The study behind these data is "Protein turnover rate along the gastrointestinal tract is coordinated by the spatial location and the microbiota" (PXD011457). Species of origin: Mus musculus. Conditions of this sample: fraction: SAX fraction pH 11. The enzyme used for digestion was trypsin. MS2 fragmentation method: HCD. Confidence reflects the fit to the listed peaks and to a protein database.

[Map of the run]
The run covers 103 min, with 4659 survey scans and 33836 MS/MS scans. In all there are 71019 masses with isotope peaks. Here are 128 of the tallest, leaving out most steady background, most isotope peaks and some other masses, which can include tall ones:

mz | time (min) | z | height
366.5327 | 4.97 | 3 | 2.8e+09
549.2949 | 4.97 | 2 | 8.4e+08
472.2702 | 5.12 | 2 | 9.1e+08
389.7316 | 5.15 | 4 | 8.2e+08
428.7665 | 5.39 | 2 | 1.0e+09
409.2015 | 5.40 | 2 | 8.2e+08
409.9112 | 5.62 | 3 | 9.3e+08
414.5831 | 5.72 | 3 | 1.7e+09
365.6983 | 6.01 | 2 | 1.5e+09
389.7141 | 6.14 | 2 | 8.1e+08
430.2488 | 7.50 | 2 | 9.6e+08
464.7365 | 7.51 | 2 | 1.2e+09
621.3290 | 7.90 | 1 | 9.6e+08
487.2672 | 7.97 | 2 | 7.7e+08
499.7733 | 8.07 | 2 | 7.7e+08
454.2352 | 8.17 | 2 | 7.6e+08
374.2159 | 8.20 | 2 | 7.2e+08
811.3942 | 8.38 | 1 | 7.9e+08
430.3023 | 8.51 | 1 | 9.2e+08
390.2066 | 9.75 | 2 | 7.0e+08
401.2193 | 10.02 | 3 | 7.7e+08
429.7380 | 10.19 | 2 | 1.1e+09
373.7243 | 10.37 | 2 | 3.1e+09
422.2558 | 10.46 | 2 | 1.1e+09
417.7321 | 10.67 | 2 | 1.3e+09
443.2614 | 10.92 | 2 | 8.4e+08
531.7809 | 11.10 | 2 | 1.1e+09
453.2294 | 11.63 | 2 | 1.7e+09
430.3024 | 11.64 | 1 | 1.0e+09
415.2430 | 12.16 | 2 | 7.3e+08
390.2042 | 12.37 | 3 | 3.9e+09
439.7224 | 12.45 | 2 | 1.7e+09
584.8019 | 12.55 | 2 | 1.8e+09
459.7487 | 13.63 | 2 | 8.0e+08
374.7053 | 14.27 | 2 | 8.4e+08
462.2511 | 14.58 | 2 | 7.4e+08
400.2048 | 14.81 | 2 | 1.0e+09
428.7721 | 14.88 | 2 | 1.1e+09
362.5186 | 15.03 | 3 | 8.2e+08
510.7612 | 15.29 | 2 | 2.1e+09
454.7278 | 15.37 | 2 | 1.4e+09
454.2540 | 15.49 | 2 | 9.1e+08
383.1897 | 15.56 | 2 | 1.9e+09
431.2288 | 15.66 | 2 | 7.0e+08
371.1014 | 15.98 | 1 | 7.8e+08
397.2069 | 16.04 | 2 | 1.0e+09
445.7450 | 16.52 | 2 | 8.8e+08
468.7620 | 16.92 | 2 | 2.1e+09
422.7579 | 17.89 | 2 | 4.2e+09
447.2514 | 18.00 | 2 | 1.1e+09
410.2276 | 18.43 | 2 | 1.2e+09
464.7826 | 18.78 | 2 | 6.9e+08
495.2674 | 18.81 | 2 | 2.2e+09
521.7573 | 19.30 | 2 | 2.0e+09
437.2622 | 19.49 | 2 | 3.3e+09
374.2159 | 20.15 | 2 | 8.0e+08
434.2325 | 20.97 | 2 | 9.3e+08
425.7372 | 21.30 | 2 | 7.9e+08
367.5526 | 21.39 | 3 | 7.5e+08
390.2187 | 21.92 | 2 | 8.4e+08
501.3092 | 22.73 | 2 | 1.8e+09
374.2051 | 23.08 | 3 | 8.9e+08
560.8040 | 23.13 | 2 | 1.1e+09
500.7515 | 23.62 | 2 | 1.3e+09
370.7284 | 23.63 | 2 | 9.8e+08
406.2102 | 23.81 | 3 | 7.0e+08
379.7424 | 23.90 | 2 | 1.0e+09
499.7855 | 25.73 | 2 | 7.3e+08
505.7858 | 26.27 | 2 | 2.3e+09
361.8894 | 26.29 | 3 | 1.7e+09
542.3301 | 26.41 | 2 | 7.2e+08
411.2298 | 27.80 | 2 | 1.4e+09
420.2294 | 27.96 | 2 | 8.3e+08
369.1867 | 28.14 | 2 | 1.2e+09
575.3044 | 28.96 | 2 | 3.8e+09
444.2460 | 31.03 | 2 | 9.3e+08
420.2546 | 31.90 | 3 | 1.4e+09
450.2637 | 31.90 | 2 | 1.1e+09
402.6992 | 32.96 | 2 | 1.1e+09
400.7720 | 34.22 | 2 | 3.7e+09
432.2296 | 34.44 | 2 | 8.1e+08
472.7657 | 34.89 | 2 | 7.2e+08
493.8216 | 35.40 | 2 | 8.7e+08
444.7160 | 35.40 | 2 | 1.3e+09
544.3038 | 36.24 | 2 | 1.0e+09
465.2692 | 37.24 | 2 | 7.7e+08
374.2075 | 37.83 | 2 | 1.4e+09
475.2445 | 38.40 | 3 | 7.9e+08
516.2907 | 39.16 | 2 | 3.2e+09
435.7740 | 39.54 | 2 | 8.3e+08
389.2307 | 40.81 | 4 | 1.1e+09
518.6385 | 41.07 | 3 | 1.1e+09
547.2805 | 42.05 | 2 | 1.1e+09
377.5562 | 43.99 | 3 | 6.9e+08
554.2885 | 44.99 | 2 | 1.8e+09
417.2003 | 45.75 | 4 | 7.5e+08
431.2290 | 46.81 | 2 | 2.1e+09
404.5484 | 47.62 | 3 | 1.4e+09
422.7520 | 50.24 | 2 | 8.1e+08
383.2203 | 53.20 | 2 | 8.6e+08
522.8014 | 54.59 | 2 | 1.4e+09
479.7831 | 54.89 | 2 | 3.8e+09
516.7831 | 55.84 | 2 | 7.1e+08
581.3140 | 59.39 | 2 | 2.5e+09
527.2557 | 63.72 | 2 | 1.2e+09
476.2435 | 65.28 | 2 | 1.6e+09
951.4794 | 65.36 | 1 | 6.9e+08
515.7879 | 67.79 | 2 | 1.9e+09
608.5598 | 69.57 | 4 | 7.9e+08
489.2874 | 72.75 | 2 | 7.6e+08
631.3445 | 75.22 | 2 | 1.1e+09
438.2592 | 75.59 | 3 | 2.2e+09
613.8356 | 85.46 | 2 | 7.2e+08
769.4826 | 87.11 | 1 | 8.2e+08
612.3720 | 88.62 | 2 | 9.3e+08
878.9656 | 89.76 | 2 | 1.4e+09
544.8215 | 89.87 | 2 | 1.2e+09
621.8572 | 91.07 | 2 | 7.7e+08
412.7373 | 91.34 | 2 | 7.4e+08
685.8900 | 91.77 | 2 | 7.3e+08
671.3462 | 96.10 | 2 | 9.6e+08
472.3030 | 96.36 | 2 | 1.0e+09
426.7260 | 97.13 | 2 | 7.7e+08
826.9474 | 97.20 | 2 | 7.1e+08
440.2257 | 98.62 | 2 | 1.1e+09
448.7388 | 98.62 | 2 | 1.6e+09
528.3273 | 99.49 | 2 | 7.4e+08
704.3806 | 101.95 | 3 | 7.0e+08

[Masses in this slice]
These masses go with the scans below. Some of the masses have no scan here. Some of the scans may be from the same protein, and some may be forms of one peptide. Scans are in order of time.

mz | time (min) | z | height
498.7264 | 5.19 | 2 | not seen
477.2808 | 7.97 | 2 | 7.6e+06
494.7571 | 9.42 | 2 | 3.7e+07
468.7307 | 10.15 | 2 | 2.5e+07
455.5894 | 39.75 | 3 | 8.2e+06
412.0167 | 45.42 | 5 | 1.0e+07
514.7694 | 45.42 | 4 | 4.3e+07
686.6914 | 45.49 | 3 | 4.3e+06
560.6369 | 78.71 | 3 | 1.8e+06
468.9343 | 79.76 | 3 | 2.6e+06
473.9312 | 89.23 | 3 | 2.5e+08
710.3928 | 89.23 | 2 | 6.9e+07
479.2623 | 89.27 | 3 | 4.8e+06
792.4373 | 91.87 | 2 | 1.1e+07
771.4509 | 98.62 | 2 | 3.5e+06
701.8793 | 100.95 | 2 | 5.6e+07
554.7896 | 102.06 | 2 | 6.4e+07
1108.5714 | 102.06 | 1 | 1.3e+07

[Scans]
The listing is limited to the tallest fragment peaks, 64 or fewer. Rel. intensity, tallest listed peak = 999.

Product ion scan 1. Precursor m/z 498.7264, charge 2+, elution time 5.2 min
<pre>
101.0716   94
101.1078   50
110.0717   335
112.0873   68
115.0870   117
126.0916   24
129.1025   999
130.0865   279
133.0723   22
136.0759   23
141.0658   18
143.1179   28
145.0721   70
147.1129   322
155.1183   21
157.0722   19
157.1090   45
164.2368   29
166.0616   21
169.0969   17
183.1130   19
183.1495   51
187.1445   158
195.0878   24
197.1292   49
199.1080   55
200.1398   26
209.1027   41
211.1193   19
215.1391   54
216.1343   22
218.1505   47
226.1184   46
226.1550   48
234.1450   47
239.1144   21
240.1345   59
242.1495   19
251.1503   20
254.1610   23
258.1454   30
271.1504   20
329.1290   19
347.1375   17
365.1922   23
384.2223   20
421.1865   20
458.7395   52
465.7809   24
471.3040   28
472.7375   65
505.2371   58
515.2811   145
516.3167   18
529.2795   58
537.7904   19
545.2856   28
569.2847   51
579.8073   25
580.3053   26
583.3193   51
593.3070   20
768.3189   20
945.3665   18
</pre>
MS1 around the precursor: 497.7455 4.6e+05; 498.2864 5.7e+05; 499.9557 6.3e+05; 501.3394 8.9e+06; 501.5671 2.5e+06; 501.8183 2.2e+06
Fragment ions: 101.07 -> Q immonium, 101.11 -> a1, 129.10 -> y1-H2O, 130.09 -> y1-NH3, 147.11 -> y1, 183.11 -> b2-NH3, 200.14 -> b2, 218.15 -> y2
Peptide: KAQMC[+57.0215]C[+57.0215]AK (confidence 35%)
Source protein: Tumor necrosis factor receptor superfamily member 1B (Tnfrsf1b, P25119), if the peptide is right

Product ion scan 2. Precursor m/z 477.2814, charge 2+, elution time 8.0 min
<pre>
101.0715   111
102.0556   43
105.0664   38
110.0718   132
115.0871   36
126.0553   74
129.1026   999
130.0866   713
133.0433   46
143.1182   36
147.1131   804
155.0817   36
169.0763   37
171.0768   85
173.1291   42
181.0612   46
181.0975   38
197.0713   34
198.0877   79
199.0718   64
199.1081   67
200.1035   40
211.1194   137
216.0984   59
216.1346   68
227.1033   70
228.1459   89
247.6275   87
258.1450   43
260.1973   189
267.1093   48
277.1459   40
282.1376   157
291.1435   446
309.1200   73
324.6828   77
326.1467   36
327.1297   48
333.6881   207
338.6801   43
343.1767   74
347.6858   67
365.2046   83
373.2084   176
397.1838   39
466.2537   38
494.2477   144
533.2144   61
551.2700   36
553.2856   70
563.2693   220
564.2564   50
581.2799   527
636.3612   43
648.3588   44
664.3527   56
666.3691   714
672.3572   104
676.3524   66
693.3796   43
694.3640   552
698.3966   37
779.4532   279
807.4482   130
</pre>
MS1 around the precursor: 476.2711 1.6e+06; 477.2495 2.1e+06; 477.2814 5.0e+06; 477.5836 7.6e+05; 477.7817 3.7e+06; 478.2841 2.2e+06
Fragment ions: 102.06 -> E immonium, 110.07 -> H immonium, 129.10 -> y1-H2O, 130.09 -> y1-NH3, 147.11 -> y1, 211.12 -> b2-NH3, 228.15 -> b2, 247.63 -> b4++, 260.20 -> y2, 267.11 -> internal HE, 282.14 -> b5-H2O++, 291.14 -> b5++, 338.68 -> b6-H2O++, 347.69 -> b6++, 365.20 -> b3, 466.25 -> a4, 494.25 -> b4, 553.29 -> a5, 563.27 -> b5-H2O, 564.26 -> b5-NH3, 581.28 -> b5, 666.37 -> a6, 676.35 -> b6-H2O, 694.36 -> b6, 779.45 -> a7, 807.45 -> b7
Peptide: ARHESIIK (confidence 99%)
Source protein: E3 ubiquitin-protein ligase TRIM31 (Trim31, Q8R0K2)

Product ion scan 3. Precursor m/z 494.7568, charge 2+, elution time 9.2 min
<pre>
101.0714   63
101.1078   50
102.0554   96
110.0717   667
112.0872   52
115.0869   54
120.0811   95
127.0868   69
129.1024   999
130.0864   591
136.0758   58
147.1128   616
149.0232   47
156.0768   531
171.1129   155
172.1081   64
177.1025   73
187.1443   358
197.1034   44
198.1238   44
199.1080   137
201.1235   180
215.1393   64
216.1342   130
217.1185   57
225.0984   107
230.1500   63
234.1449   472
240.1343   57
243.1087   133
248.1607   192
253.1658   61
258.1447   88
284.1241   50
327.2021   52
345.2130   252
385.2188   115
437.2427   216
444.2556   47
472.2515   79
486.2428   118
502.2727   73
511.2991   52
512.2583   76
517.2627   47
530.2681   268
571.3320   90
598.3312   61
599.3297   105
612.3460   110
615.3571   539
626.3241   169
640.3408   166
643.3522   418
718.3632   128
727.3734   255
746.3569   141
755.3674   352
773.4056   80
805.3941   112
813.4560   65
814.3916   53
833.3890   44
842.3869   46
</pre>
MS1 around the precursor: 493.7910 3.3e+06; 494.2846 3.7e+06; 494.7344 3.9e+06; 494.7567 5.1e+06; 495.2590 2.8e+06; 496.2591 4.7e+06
Fragment ions: 101.11 -> K immonium, 102.06 -> E immonium, 112.09 -> R-NH3 immonium, 129.10 -> y1-H2O, 130.09 -> y1-NH3, 147.11 -> y1, 201.12 -> a2, 216.13 -> y2-H2O, 217.12 -> y2-NH3, 234.14 -> y2, 284.12 -> internal PGE, 385.22 -> b3, 437.24 -> y8++, 444.26 -> a4, 472.25 -> b4, 486.24 -> parent-NH3++, 517.26 -> y5, 598.33 -> a6, 626.32 -> b6, 727.37 -> a7, 755.37 -> b7
Peptide: DLRSPGESK (confidence 99%)
Source protein: 2-Hydroxyacid oxidase 2 (Hao2, Q9NYQ2)

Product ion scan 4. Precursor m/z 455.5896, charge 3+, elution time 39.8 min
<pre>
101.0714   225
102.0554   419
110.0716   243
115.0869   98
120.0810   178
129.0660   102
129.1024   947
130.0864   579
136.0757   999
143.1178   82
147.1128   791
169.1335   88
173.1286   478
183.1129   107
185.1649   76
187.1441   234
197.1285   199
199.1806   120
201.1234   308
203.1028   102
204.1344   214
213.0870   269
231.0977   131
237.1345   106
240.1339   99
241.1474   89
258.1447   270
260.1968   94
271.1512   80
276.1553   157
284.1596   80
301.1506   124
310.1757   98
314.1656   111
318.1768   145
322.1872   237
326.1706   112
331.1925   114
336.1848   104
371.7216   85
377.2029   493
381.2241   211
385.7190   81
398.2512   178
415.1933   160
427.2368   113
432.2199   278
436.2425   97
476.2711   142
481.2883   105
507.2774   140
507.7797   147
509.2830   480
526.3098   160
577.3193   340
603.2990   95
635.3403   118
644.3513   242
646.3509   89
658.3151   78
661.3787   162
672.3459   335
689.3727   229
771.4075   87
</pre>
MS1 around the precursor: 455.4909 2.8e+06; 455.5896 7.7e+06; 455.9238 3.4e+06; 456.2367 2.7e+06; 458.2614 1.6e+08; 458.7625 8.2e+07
Fragment ions: 101.07 -> a1, 102.06 -> E immonium, 129.10 -> y1-H2O, 130.09 -> y1-NH3, 136.08 -> Y immonium, 147.11 -> y1, 173.13 -> internal VT-CO, 183.11 -> internal VT-H2O, 201.12 -> internal VT, 203.10 -> internal TE-CO, 213.09 -> internal TE-H2O, 231.10 -> internal TE, 258.14 -> y2-H2O, 276.16 -> y2, 336.18 -> b5-H2O++, 377.20 -> y3, 381.22 -> b3-NH3, 385.72 -> b6-H2O++, 398.25 -> b3, 436.24 -> b7-H2O++, 476.27 -> y4, 509.28 -> b4-NH3, 526.31 -> b4, 577.32 -> y5, 661.38 -> a5, 672.35 -> b5-NH3, 689.37 -> b5, 771.41 -> b6-NH3
Peptide: QLRQYVTVTEK (confidence 99%)
Source protein: E3 ubiquitin-protein ligase TRIM31 (Trim31, Q8R0K2)

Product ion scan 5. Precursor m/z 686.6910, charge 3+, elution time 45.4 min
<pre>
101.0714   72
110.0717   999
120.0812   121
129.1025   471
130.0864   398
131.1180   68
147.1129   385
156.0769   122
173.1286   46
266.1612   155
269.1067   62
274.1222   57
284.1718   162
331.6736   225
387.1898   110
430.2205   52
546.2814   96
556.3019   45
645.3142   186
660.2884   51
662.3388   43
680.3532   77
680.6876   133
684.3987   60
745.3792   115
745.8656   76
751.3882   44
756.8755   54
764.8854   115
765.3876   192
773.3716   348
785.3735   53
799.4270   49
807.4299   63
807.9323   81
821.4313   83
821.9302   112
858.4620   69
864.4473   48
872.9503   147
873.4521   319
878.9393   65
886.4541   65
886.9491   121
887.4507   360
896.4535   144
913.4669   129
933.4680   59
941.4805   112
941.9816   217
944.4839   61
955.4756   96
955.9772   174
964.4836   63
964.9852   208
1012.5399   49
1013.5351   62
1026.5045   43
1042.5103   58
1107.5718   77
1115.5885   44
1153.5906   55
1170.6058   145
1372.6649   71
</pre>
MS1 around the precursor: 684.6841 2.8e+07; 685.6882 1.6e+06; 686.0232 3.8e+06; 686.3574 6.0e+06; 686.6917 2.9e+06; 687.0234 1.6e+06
Fragment ions: 101.07 -> Q immonium, 110.07 -> H immonium, 129.10 -> y1-H2O, 130.09 -> y1-NH3, 147.11 -> y1, 266.16 -> y2-H2O, 269.11 -> internal MH, 274.12 -> b2, 284.17 -> y2, 387.19 -> b6++, 430.22 -> b3, 645.31 -> b5, 680.35 -> parent-NH3+++, 680.69 -> parent-NH3+++ iso1, 684.40 -> y5, 745.38 -> a6, 764.89 -> b13++, 765.39 -> b13++ iso1, 773.37 -> b6, 799.43 -> y6, 821.43 -> b14++, 821.93 -> b14++ iso1, 858.46 -> a7, 886.45 -> b7, 886.95 -> b15++, 887.45 -> b15++ iso1, 913.47 -> y7, 955.48 -> b16++, 955.98 -> b16++ iso1, 1012.54 -> y8, 1013.54 -> y8 iso1, 1170.61 -> y10, 1372.66 -> b12
Peptide: LC[+57.0215]RTNQIGTVNDRLMHK at M+2 (confidence 99%)
Source protein: IST1 homolog (Ist1, Q9CX00)

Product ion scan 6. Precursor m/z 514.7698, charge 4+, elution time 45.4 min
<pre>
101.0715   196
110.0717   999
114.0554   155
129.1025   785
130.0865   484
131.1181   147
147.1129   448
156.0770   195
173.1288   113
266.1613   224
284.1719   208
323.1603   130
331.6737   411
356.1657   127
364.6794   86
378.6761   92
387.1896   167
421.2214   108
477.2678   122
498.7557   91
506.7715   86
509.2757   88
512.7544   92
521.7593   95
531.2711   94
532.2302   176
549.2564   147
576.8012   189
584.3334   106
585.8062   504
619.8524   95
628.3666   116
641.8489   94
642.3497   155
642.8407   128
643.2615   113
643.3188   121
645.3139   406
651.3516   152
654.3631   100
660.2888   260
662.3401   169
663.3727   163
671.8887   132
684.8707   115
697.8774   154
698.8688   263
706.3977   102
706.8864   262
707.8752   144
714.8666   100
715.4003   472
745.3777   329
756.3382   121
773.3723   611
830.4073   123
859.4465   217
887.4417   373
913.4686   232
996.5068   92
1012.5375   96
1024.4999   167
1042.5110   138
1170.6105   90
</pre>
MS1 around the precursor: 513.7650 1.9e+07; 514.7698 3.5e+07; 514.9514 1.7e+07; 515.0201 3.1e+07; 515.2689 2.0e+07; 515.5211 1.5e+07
Fragment ions: 101.07 -> Q immonium, 110.07 -> H immonium, 129.10 -> y1-H2O, 130.09 -> y1-NH3, 147.11 -> y1, 266.16 -> y2-H2O, 284.17 -> y2, 323.16 -> b5++, 378.68 -> b6-NH3++, 387.19 -> b6++, 506.77 -> y8++, 531.27 -> b4, 532.23 -> internal C[+57.0215]RTN, 576.80 -> y10-H2O++, 585.81 -> y10++, 642.35 -> y11++, 645.31 -> b5, 745.38 -> a6, 773.37 -> b6, 913.47 -> y7, 1012.54 -> y8, 1170.61 -> y10
Peptide: LC[+57.0215]RTNQIGTVNDRLMHK (confidence 99%)
Source protein: IST1 homolog (Ist1, Q9CX00)

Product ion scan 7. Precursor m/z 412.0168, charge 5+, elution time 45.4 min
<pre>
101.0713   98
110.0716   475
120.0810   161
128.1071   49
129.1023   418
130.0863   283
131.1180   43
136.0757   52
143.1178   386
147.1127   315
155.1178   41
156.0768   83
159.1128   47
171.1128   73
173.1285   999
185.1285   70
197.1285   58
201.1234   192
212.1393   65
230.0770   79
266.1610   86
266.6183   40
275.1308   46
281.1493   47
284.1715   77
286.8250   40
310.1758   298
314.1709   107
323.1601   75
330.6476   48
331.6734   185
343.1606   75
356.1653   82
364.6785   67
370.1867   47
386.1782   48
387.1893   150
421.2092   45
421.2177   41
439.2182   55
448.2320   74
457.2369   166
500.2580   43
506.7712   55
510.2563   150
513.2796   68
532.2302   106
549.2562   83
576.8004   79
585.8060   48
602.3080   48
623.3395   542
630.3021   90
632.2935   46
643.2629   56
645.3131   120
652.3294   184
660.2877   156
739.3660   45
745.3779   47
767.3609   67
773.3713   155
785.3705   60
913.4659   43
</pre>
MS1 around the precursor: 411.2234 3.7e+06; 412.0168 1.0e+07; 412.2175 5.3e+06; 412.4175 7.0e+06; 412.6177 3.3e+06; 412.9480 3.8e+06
Same neutral mass as scan 6, at another charge and at about the same time. The peaks in common include that scan's b5++, b6, b6++, y1, y2, y7, y8++ and y10++.
Fragment ions: 101.07 -> Q immonium, 110.07 -> H immonium, 129.10 -> y1-H2O, 130.09 -> y1-NH3, 147.11 -> y1, 266.16 -> y2-H2O, 284.17 -> y2, 323.16 -> b5++, 386.18 -> internal NDR, 387.19 -> b6++, 448.23 -> y7-H2O++, 457.24 -> y7++, 500.26 -> internal RTNQ, 506.77 -> y8++, 510.26 -> b13+++, 532.23 -> internal C[+57.0215]RTN, 576.80 -> y10-H2O++, 585.81 -> y10++, 645.31 -> b5, 745.38 -> a6, 773.37 -> b6, 913.47 -> y7
Peptide: LC[+57.0215]RTNQIGTVNDRLMHK (confidence 99%)
Source protein: IST1 homolog (Ist1, Q9CX00)

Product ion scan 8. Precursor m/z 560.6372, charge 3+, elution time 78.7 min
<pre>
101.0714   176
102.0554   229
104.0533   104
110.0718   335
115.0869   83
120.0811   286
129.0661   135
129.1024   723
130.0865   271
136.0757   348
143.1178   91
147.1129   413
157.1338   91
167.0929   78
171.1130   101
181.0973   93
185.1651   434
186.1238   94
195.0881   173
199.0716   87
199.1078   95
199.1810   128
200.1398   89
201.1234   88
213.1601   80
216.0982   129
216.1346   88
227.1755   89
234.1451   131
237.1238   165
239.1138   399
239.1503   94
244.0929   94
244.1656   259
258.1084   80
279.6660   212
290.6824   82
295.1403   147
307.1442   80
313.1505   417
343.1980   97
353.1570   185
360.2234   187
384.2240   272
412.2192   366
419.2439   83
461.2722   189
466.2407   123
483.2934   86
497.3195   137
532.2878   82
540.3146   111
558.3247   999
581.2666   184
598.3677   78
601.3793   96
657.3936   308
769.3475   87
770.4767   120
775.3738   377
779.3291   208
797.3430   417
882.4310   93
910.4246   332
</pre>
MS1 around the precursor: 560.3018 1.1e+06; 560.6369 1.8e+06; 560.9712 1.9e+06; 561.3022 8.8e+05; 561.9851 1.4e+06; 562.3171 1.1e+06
Fragment ions: 102.06 -> E immonium, 110.07 -> H immonium, 129.10 -> y1-H2O, 130.09 -> y1-NH3, 147.11 -> y1, 171.11 -> internal PT-CO, 181.10 -> internal PT-H2O, 185.17 -> internal IV-CO, 199.11 -> internal PT, 199.18 -> internal LI-CO, 213.16 -> internal IV, 216.10 -> internal TN, 227.18 -> internal LI, 239.11 -> b2, 279.67 -> y5++, 295.14 -> internal PTN-H2O, 313.15 -> internal PTN, 343.20 -> y3-NH3, 353.16 -> b3, 360.22 -> y3, 412.22 -> internal VPTN, 461.27 -> y4, 466.24 -> b4, 540.31 -> y5-H2O, 558.32 -> y5, 581.27 -> b5, 657.39 -> y6, 769.35 -> a7, 770.48 -> y7, 779.33 -> b7-H2O, 797.34 -> b7, 882.43 -> a8, 910.42 -> b8
Peptide: THNLDSELIVPTNVK (confidence 99%)
Source protein: PH-interacting protein (Phip, Q8VDD9)

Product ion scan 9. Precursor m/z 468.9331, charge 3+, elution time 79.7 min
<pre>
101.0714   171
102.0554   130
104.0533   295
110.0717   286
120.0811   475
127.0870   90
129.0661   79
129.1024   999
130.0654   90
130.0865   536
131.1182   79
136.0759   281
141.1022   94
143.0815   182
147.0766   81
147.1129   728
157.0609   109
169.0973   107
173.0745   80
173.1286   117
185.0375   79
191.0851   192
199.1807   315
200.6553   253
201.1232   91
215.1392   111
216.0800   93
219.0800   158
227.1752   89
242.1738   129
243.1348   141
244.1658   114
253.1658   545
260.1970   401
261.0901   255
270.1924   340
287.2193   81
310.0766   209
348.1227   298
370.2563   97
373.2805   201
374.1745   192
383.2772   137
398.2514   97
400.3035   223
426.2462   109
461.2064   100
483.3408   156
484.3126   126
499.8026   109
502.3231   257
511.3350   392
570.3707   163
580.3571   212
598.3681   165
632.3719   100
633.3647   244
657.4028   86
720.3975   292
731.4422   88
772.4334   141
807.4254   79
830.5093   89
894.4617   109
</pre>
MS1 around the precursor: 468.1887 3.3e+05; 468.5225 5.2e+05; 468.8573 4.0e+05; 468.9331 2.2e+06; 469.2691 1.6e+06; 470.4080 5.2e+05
Fragment ions: 101.07 -> Q immonium, 102.06 -> E immonium, 104.05 -> M immonium, 127.09 -> b2-NH3++, 129.10 -> y1-H2O, 130.09 -> y1-NH3, 147.11 -> y1, 191.09 -> internal SM-CO, 199.18 -> internal LL-CO, 215.14 -> internal EL-CO, 219.08 -> internal SM, 227.18 -> internal LL, 243.13 -> internal EL, 253.17 -> b2-NH3, 260.20 -> y2, 261.09 -> internal ME, 270.19 -> b2, 348.12 -> internal SME, 373.28 -> y3, 374.17 -> internal MEL, 383.28 -> b3, 398.25 -> internal RLQ, 461.21 -> internal SMEL, 483.34 -> a4, 484.31 -> y4-H2O, 502.32 -> y4, 511.34 -> b4, 570.37 -> a5, 580.36 -> b5-H2O, 598.37 -> b5, 633.36 -> y5, 720.40 -> y6, 772.43 -> b7, 807.43 -> y7, 894.46 -> y8
Peptide: IRLQSSSMELLK (confidence 99%)
Source protein: E3 ubiquitin-protein ligase TRIM31 (Trim31, Q8R0K2)

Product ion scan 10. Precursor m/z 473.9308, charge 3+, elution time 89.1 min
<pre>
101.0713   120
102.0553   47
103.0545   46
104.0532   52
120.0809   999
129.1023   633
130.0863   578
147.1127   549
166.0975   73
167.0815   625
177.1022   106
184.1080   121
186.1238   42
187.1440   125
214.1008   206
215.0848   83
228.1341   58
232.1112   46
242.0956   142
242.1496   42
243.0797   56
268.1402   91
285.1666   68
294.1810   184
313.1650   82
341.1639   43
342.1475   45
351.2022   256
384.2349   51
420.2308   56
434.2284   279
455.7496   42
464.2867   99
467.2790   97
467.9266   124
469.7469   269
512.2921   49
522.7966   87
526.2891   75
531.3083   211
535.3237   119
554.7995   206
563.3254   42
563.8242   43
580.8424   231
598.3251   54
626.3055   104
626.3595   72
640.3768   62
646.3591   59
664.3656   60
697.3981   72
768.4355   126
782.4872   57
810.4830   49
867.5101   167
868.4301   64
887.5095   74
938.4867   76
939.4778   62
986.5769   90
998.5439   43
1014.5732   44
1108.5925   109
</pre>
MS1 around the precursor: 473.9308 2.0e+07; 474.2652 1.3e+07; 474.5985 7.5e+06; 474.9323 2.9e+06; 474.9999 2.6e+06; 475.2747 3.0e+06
Fragment ions: 101.07 -> a1, 102.06 -> E immonium, 104.05 -> M immonium, 120.08 -> F immonium, 129.10 -> y1-H2O, 130.09 -> y1-NH3, 147.11 -> y1, 228.13 -> internal VQ, 232.11 -> a2, 242.10 -> b2-H2O, 242.15 -> internal ALG, 243.08 -> b2-NH3, 285.17 -> internal QR, 294.18 -> y2, 313.17 -> b5-H2O++, 341.16 -> b3-H2O, 342.15 -> b3-NH3, 351.20 -> y3, 384.23 -> internal VQR, 434.23 -> b7-H2O++, 464.29 -> y4, 467.28 -> y8++, 467.93 -> parent-H2O+++, 469.75 -> b8-H2O++, 522.80 -> y9-NH3++, 526.29 -> b9-H2O++, 531.31 -> y9++, 535.32 -> y5, 554.80 -> b10-H2O++, 580.84 -> y10++, 626.31 -> b5-NH3, 646.36 -> y11++, 664.37 -> y6, 868.43 -> b7-NH3, 938.49 -> b8-H2O, 939.48 -> b8-NH3, 1108.59 -> b10-H2O
Peptide: QMVQRIEALGFK (confidence 99%)
Source protein: 2-Hydroxyacid oxidase 2 (Hao2, Q9NYQ2)

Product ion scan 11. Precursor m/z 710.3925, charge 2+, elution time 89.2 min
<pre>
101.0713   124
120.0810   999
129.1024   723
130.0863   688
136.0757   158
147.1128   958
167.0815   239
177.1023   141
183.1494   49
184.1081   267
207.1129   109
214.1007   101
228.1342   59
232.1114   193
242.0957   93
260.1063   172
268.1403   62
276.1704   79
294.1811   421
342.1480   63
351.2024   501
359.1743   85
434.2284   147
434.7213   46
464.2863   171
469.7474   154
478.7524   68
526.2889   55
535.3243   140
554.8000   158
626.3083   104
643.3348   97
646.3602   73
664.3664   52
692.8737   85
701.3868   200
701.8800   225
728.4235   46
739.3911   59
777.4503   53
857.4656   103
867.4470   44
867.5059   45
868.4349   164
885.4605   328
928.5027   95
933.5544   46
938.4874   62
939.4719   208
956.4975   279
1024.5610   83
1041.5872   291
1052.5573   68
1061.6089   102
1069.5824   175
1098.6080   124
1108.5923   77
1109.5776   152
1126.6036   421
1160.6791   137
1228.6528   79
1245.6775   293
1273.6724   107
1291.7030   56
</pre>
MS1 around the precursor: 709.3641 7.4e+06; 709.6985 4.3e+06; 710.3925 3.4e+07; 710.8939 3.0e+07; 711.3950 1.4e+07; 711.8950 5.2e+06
Same neutral mass as scan 10, at another charge and at about the same time. The peaks in common include scan 10's y1, y2, y3, y4, y5, y6 and y11++.
Fragment ions: 101.07 -> a1, 120.08 -> F immonium, 129.10 -> y1-H2O, 130.09 -> y1-NH3, 147.11 -> y1, 228.13 -> internal VQ, 232.11 -> a2, 242.10 -> b2-H2O, 260.11 -> b2, 276.17 -> y2-H2O, 294.18 -> y2, 342.15 -> b3-NH3, 351.20 -> y3, 359.17 -> b3, 434.23 -> b7-H2O++, 434.72 -> b7-NH3++, 464.29 -> y4, 469.75 -> b8-H2O++, 478.75 -> b8++, 526.29 -> b9-H2O++, 535.32 -> y5, 554.80 -> b10-H2O++, 626.31 -> b5-NH3, 643.33 -> b5, 646.36 -> y11++, 664.37 -> y6, 701.39 -> parent-H2O++, 701.88 -> parent-NH3++, 739.39 -> b6-NH3, 777.45 -> y7, 857.47 -> a7, 867.45 -> b7-H2O, 868.43 -> b7-NH3, 885.46 -> b7, 928.50 -> a8, 933.55 -> y8, 938.49 -> b8-H2O, 939.47 -> b8-NH3, 956.50 -> b8, 1041.59 -> a9, 1052.56 -> b9-NH3, 1061.61 -> y9, 1069.58 -> b9, 1098.61 -> a10, 1108.59 -> b10-H2O, 1109.58 -> b10-NH3, 1126.60 -> b10, 1160.68 -> y10, 1245.68 -> a11, 1273.67 -> b11
Peptide: QMVQRIEALGFK (confidence 99%)
Source protein: 2-Hydroxyacid oxidase 2 (Hao2, Q9NYQ2)

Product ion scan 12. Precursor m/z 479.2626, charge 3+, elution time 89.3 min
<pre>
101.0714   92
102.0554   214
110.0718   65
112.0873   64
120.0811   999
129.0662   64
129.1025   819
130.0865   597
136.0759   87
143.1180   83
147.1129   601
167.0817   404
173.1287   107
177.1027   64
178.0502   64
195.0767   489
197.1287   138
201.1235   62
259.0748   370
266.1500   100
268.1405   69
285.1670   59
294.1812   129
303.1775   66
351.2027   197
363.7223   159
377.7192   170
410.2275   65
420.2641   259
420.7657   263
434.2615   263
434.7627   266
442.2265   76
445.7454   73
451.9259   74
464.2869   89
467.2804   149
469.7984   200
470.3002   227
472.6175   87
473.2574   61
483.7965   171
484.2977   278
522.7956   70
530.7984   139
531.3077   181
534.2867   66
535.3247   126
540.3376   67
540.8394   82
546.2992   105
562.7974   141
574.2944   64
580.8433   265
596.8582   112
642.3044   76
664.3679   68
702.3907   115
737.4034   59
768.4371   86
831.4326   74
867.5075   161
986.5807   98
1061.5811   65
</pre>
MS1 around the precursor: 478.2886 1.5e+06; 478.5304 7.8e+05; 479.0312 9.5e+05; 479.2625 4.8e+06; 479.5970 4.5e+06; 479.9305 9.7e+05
Against scan 10, the neutral mass is about 16.00 Da heavier. Recurring here: that scan's y2, y3, y4, y5, y6, y8++, y9++ and y10++.
Fragment ions: 101.07 -> a1, 102.06 -> E immonium, 112.09 -> R-NH3 immonium, 120.08 -> F immonium, 129.10 -> y1-H2O, 130.09 -> y1-NH3, 147.11 -> y1, 259.07 -> b2-NH3, 294.18 -> y2, 351.20 -> y3, 442.23 -> b7-H2O++, 464.29 -> y4, 467.28 -> y8++, 473.26 -> parent-H2O+++, 522.80 -> y9-NH3++, 531.31 -> y9++, 534.29 -> b9-H2O++, 535.32 -> y5, 562.80 -> b10-H2O++, 580.84 -> y10++, 642.30 -> b5-NH3, 664.37 -> y6
Peptide: QM[+15.9949]VQRIEALGFK (confidence 99%)
Source protein: 2-Hydroxyacid oxidase 2 (Hao2, Q9NYQ2)

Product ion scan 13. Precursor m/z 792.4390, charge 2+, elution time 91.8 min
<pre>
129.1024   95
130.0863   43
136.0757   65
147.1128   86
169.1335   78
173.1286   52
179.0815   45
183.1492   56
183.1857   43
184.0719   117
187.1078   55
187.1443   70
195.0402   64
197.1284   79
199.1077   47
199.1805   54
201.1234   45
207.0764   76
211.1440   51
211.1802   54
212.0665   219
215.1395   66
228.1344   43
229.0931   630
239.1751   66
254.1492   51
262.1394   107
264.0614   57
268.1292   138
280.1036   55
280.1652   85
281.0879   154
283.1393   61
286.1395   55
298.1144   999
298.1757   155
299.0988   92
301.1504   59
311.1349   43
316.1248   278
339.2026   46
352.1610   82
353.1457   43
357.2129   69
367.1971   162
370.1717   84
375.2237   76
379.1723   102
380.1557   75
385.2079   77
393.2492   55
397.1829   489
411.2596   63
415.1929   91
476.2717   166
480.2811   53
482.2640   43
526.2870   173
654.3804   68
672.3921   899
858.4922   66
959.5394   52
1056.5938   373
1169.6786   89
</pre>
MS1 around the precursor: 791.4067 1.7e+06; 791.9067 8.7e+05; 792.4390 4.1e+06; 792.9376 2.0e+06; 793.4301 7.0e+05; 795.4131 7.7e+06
Fragment ions: 129.10 -> y1-H2O, 130.09 -> y1-NH3, 147.11 -> y1, 169.13 -> internal VP-CO, 173.13 -> internal VT-CO, 183.15 -> internal LP-CO, 187.11 -> internal SV, 187.14 -> internal TL-CO, 197.13 -> internal VP, 199.11 -> internal PT, 201.12 -> internal VT, 211.14 -> internal LP, 212.07 -> b2-NH3, 215.14 -> internal TL, 229.09 -> b2, 262.14 -> y2, 268.13 -> internal PTS-H2O, 280.17 -> internal PVT-H2O, 283.14 -> internal NSV-H2O, 286.14 -> internal PTS, 298.11 -> b3-H2O, 298.18 -> internal PVT, 299.10 -> b3-NH3, 301.15 -> internal NSV, 316.12 -> b3, 357.21 -> y3-H2O, 375.22 -> y3, 385.21 -> internal PTSV, 397.18 -> b4-H2O, 411.26 -> internal VLPT, 415.19 -> b4, 476.27 -> y4, 482.26 -> internal PTSVP, 526.29 -> internal PVTLD, 654.38 -> y6-H2O, 672.39 -> y6, 858.49 -> y8, 959.54 -> y9, 1056.59 -> y10, 1169.68 -> y11
Peptide: NNSVLPTSVPVTLDK (confidence 99%)
Source protein: E3 ubiquitin-protein ligase TRIM31 (Trim31, Q8R0K2)

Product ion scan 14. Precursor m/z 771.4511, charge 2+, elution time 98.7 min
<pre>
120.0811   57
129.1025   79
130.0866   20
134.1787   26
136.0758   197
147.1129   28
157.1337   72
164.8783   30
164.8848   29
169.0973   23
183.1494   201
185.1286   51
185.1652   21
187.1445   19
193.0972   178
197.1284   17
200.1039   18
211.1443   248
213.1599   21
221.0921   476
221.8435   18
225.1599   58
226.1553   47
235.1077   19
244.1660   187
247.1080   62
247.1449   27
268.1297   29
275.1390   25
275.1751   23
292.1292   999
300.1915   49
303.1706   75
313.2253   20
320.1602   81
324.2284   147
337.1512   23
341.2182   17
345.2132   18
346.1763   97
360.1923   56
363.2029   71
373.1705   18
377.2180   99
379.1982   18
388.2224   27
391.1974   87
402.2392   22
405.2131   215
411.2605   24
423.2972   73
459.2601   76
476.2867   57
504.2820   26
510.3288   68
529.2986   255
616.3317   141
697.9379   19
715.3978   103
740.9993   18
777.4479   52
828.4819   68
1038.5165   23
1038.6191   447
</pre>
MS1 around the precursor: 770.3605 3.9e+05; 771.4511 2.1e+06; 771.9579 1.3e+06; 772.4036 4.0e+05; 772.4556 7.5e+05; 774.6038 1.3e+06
Fragment ions: 129.10 -> y1-H2O, 130.09 -> y1-NH3, 136.08 -> Y immonium, 147.11 -> y1, 157.13 -> internal AL-CO, 183.15 -> internal PI-CO, 185.13 -> internal AL, 185.17 -> internal LV-CO, 193.10 -> a2, 197.13 -> internal VP, 211.14 -> internal PI, 213.16 -> internal LV, 221.09 -> b2, 226.16 -> y2-H2O, 235.11 -> internal YA, 244.17 -> y2, 292.13 -> b3, 300.19 -> internal IVS, 324.23 -> internal PII, 345.21 -> y3, 373.17 -> internal SPST, 377.22 -> a4, 405.21 -> b4, 423.30 -> internal LVPI, 476.29 -> a5, 504.28 -> b5, 510.33 -> internal PIIVS, 529.30 -> y5, 616.33 -> y6, 715.40 -> y7, 828.48 -> y8, 1038.62 -> y10
Peptide: GYALVPIIVSPSTPK (confidence 99%)
Source protein: TATA element modulatory factor (Tmf1, B9EKI3)

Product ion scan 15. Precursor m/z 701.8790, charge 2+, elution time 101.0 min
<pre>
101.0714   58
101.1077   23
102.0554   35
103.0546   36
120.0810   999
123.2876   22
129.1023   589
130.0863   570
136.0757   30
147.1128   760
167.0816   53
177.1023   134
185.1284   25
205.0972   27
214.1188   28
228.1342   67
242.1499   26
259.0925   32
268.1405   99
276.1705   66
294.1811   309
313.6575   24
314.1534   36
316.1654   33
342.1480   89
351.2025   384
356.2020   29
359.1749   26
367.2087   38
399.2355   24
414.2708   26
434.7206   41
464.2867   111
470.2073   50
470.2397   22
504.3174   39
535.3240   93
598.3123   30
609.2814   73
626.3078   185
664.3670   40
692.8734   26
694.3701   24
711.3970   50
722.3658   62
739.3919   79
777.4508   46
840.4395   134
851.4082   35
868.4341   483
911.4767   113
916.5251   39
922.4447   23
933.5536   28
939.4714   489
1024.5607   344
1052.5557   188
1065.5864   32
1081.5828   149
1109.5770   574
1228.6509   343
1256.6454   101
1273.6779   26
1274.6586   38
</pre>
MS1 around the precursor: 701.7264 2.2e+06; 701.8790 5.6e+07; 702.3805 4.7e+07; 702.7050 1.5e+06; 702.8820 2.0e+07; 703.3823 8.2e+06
Compared with scan 11, the neutral mass is about 17.03 Da lighter. Shared peaks include scan 11's y1, y2, y3, y4, y5, y6, y7 and y8. Shifted by that mass, divided by the ion's charge: scan 11's b3 to 342.15, b5 to 626.31, b7 to 868.43, b8 to 939.47, b8++ to 470.24.
Fragment ions: 101.07 -> Q immonium, 101.11 -> K immonium, 102.06 -> E immonium, 120.08 -> F immonium, 129.10 -> y1-H2O, 130.09 -> y1-NH3, 147.11 -> y1, 177.10 -> internal GF-CO, 185.13 -> internal AL, 205.10 -> internal GF, 228.13 -> internal VQ, 242.15 -> internal ALG, 276.17 -> y2-H2O, 294.18 -> y2, 314.15 -> a3, 342.15 -> b3, 351.20 -> y3, 359.17 -> internal MVQ, 399.24 -> internal RIE, 434.72 -> b7++, 464.29 -> y4, 470.21 -> b4, 470.24 -> b8++, 535.32 -> y5, 598.31 -> a5, 609.28 -> b5-NH3, 626.31 -> b5, 664.37 -> y6, 692.87 -> parent-H2O++, 711.40 -> a6, 722.37 -> b6-NH3, 739.39 -> b6, 777.45 -> y7, 840.44 -> a7, 851.41 -> b7-NH3, 868.43 -> b7, 911.48 -> a8, 916.53 -> y8-NH3, 922.44 -> b8-NH3, 933.55 -> y8, 939.47 -> b8, 1024.56 -> a9, 1052.56 -> b9, 1081.58 -> a10, 1109.58 -> b10, 1228.65 -> a11, 1256.65 -> b11
Peptide: [-17.0265]-QMVQRIEALGFK (confidence 99%)
Source protein: 2-Hydroxyacid oxidase 2 (Hao2, Q9NYQ2)

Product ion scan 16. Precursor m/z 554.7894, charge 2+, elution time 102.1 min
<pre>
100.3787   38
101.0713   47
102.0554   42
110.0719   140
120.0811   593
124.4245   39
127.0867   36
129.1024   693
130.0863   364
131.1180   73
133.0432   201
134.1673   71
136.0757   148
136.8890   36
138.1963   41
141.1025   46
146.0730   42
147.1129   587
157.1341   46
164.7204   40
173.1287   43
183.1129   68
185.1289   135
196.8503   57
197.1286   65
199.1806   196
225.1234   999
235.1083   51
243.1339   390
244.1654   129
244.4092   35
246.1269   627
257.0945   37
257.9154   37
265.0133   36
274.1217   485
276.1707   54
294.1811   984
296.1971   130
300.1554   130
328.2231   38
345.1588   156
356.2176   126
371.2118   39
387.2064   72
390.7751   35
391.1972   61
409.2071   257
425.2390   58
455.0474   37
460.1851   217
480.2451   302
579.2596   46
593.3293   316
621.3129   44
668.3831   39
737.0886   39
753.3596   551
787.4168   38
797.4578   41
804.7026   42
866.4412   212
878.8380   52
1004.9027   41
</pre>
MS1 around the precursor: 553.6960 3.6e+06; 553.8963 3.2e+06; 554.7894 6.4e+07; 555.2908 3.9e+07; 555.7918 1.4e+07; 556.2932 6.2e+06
Fragment ions: 102.06 -> a1, 120.08 -> F immonium, 129.10 -> y1-H2O, 130.09 -> y1-NH3, 133.04 -> C(cam) immonium, 147.11 -> y1, 157.13 -> internal LA-CO, 185.13 -> internal LA, 225.12 -> b2-H2O, 243.13 -> b2, 246.13 -> internal LC[+57.0215]-CO, 274.12 -> internal LC[+57.0215], 276.17 -> y2-H2O, 294.18 -> y2, 300.16 -> internal LAD, 328.22 -> a3, 345.16 -> internal C[+57.0215]LA, 356.22 -> b3, 387.21 -> internal LLC[+57.0215], 391.20 -> y3-H2O, 409.21 -> y3, 460.19 -> internal C[+57.0215]LAD, 480.25 -> y4, 593.33 -> y5, 753.36 -> y6, 866.44 -> y7
Peptide: [+42.0106]-SLLC[+57.0215]LADFK (confidence 99%)
Source protein: 2-Hydroxyacid oxidase 2 (Hao2, Q9NYQ2)

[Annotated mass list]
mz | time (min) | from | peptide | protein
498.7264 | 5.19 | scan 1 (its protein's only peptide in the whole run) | KAQMC[+57.0215]C[+57.0215]AK (only a guess) | Tnfrsf1b, if the peptide is right (rests on one peptide)
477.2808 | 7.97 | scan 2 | ARHESIIK | Trim31
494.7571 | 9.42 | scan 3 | DLRSPGESK | Hao2
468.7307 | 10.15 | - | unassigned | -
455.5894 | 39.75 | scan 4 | QLRQYVTVTEK | Trim31
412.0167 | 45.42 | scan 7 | LC[+57.0215]RTNQIGTVNDRLMHK | Ist1
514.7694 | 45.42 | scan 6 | LC[+57.0215]RTNQIGTVNDRLMHK | Ist1
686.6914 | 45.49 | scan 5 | LC[+57.0215]RTNQIGTVNDRLMHK at M+2 | Ist1
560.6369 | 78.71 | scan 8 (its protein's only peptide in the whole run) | THNLDSELIVPTNVK | Phip (rests on one peptide)
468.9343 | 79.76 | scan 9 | IRLQSSSMELLK | Trim31
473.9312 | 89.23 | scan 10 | QMVQRIEALGFK | Hao2
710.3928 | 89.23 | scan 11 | QMVQRIEALGFK | Hao2
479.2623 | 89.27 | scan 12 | QM[+15.9949]VQRIEALGFK | Hao2
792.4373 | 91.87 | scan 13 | NNSVLPTSVPVTLDK | Trim31
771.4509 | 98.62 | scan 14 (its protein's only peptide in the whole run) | GYALVPIIVSPSTPK | Tmf1 (rests on one peptide)
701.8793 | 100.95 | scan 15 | [-17.0265]-QMVQRIEALGFK | Hao2
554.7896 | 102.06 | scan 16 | [+42.0106]-SLLC[+57.0215]LADFK | Hao2
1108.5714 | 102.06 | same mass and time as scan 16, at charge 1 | [+42.0106]-SLLC[+57.0215]LADFK | Hao2

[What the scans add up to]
- Scans 2, 4, 9 and 13: 4 peptides of E3 ubiquitin-protein ligase TRIM31 (Trim31, Q8R0K2). These scans cover residues 212-222, 236-247, 280-287 and 325-339 of its 507 residues.
- Scans 3, 10, 11, 12, 15 and 16: 3 peptides of 2-Hydroxyacid oxidase 2 (Hao2, Q9NYQ2). These scans cover residues 2-10, 140-151 and 183-191 of its 353 residues.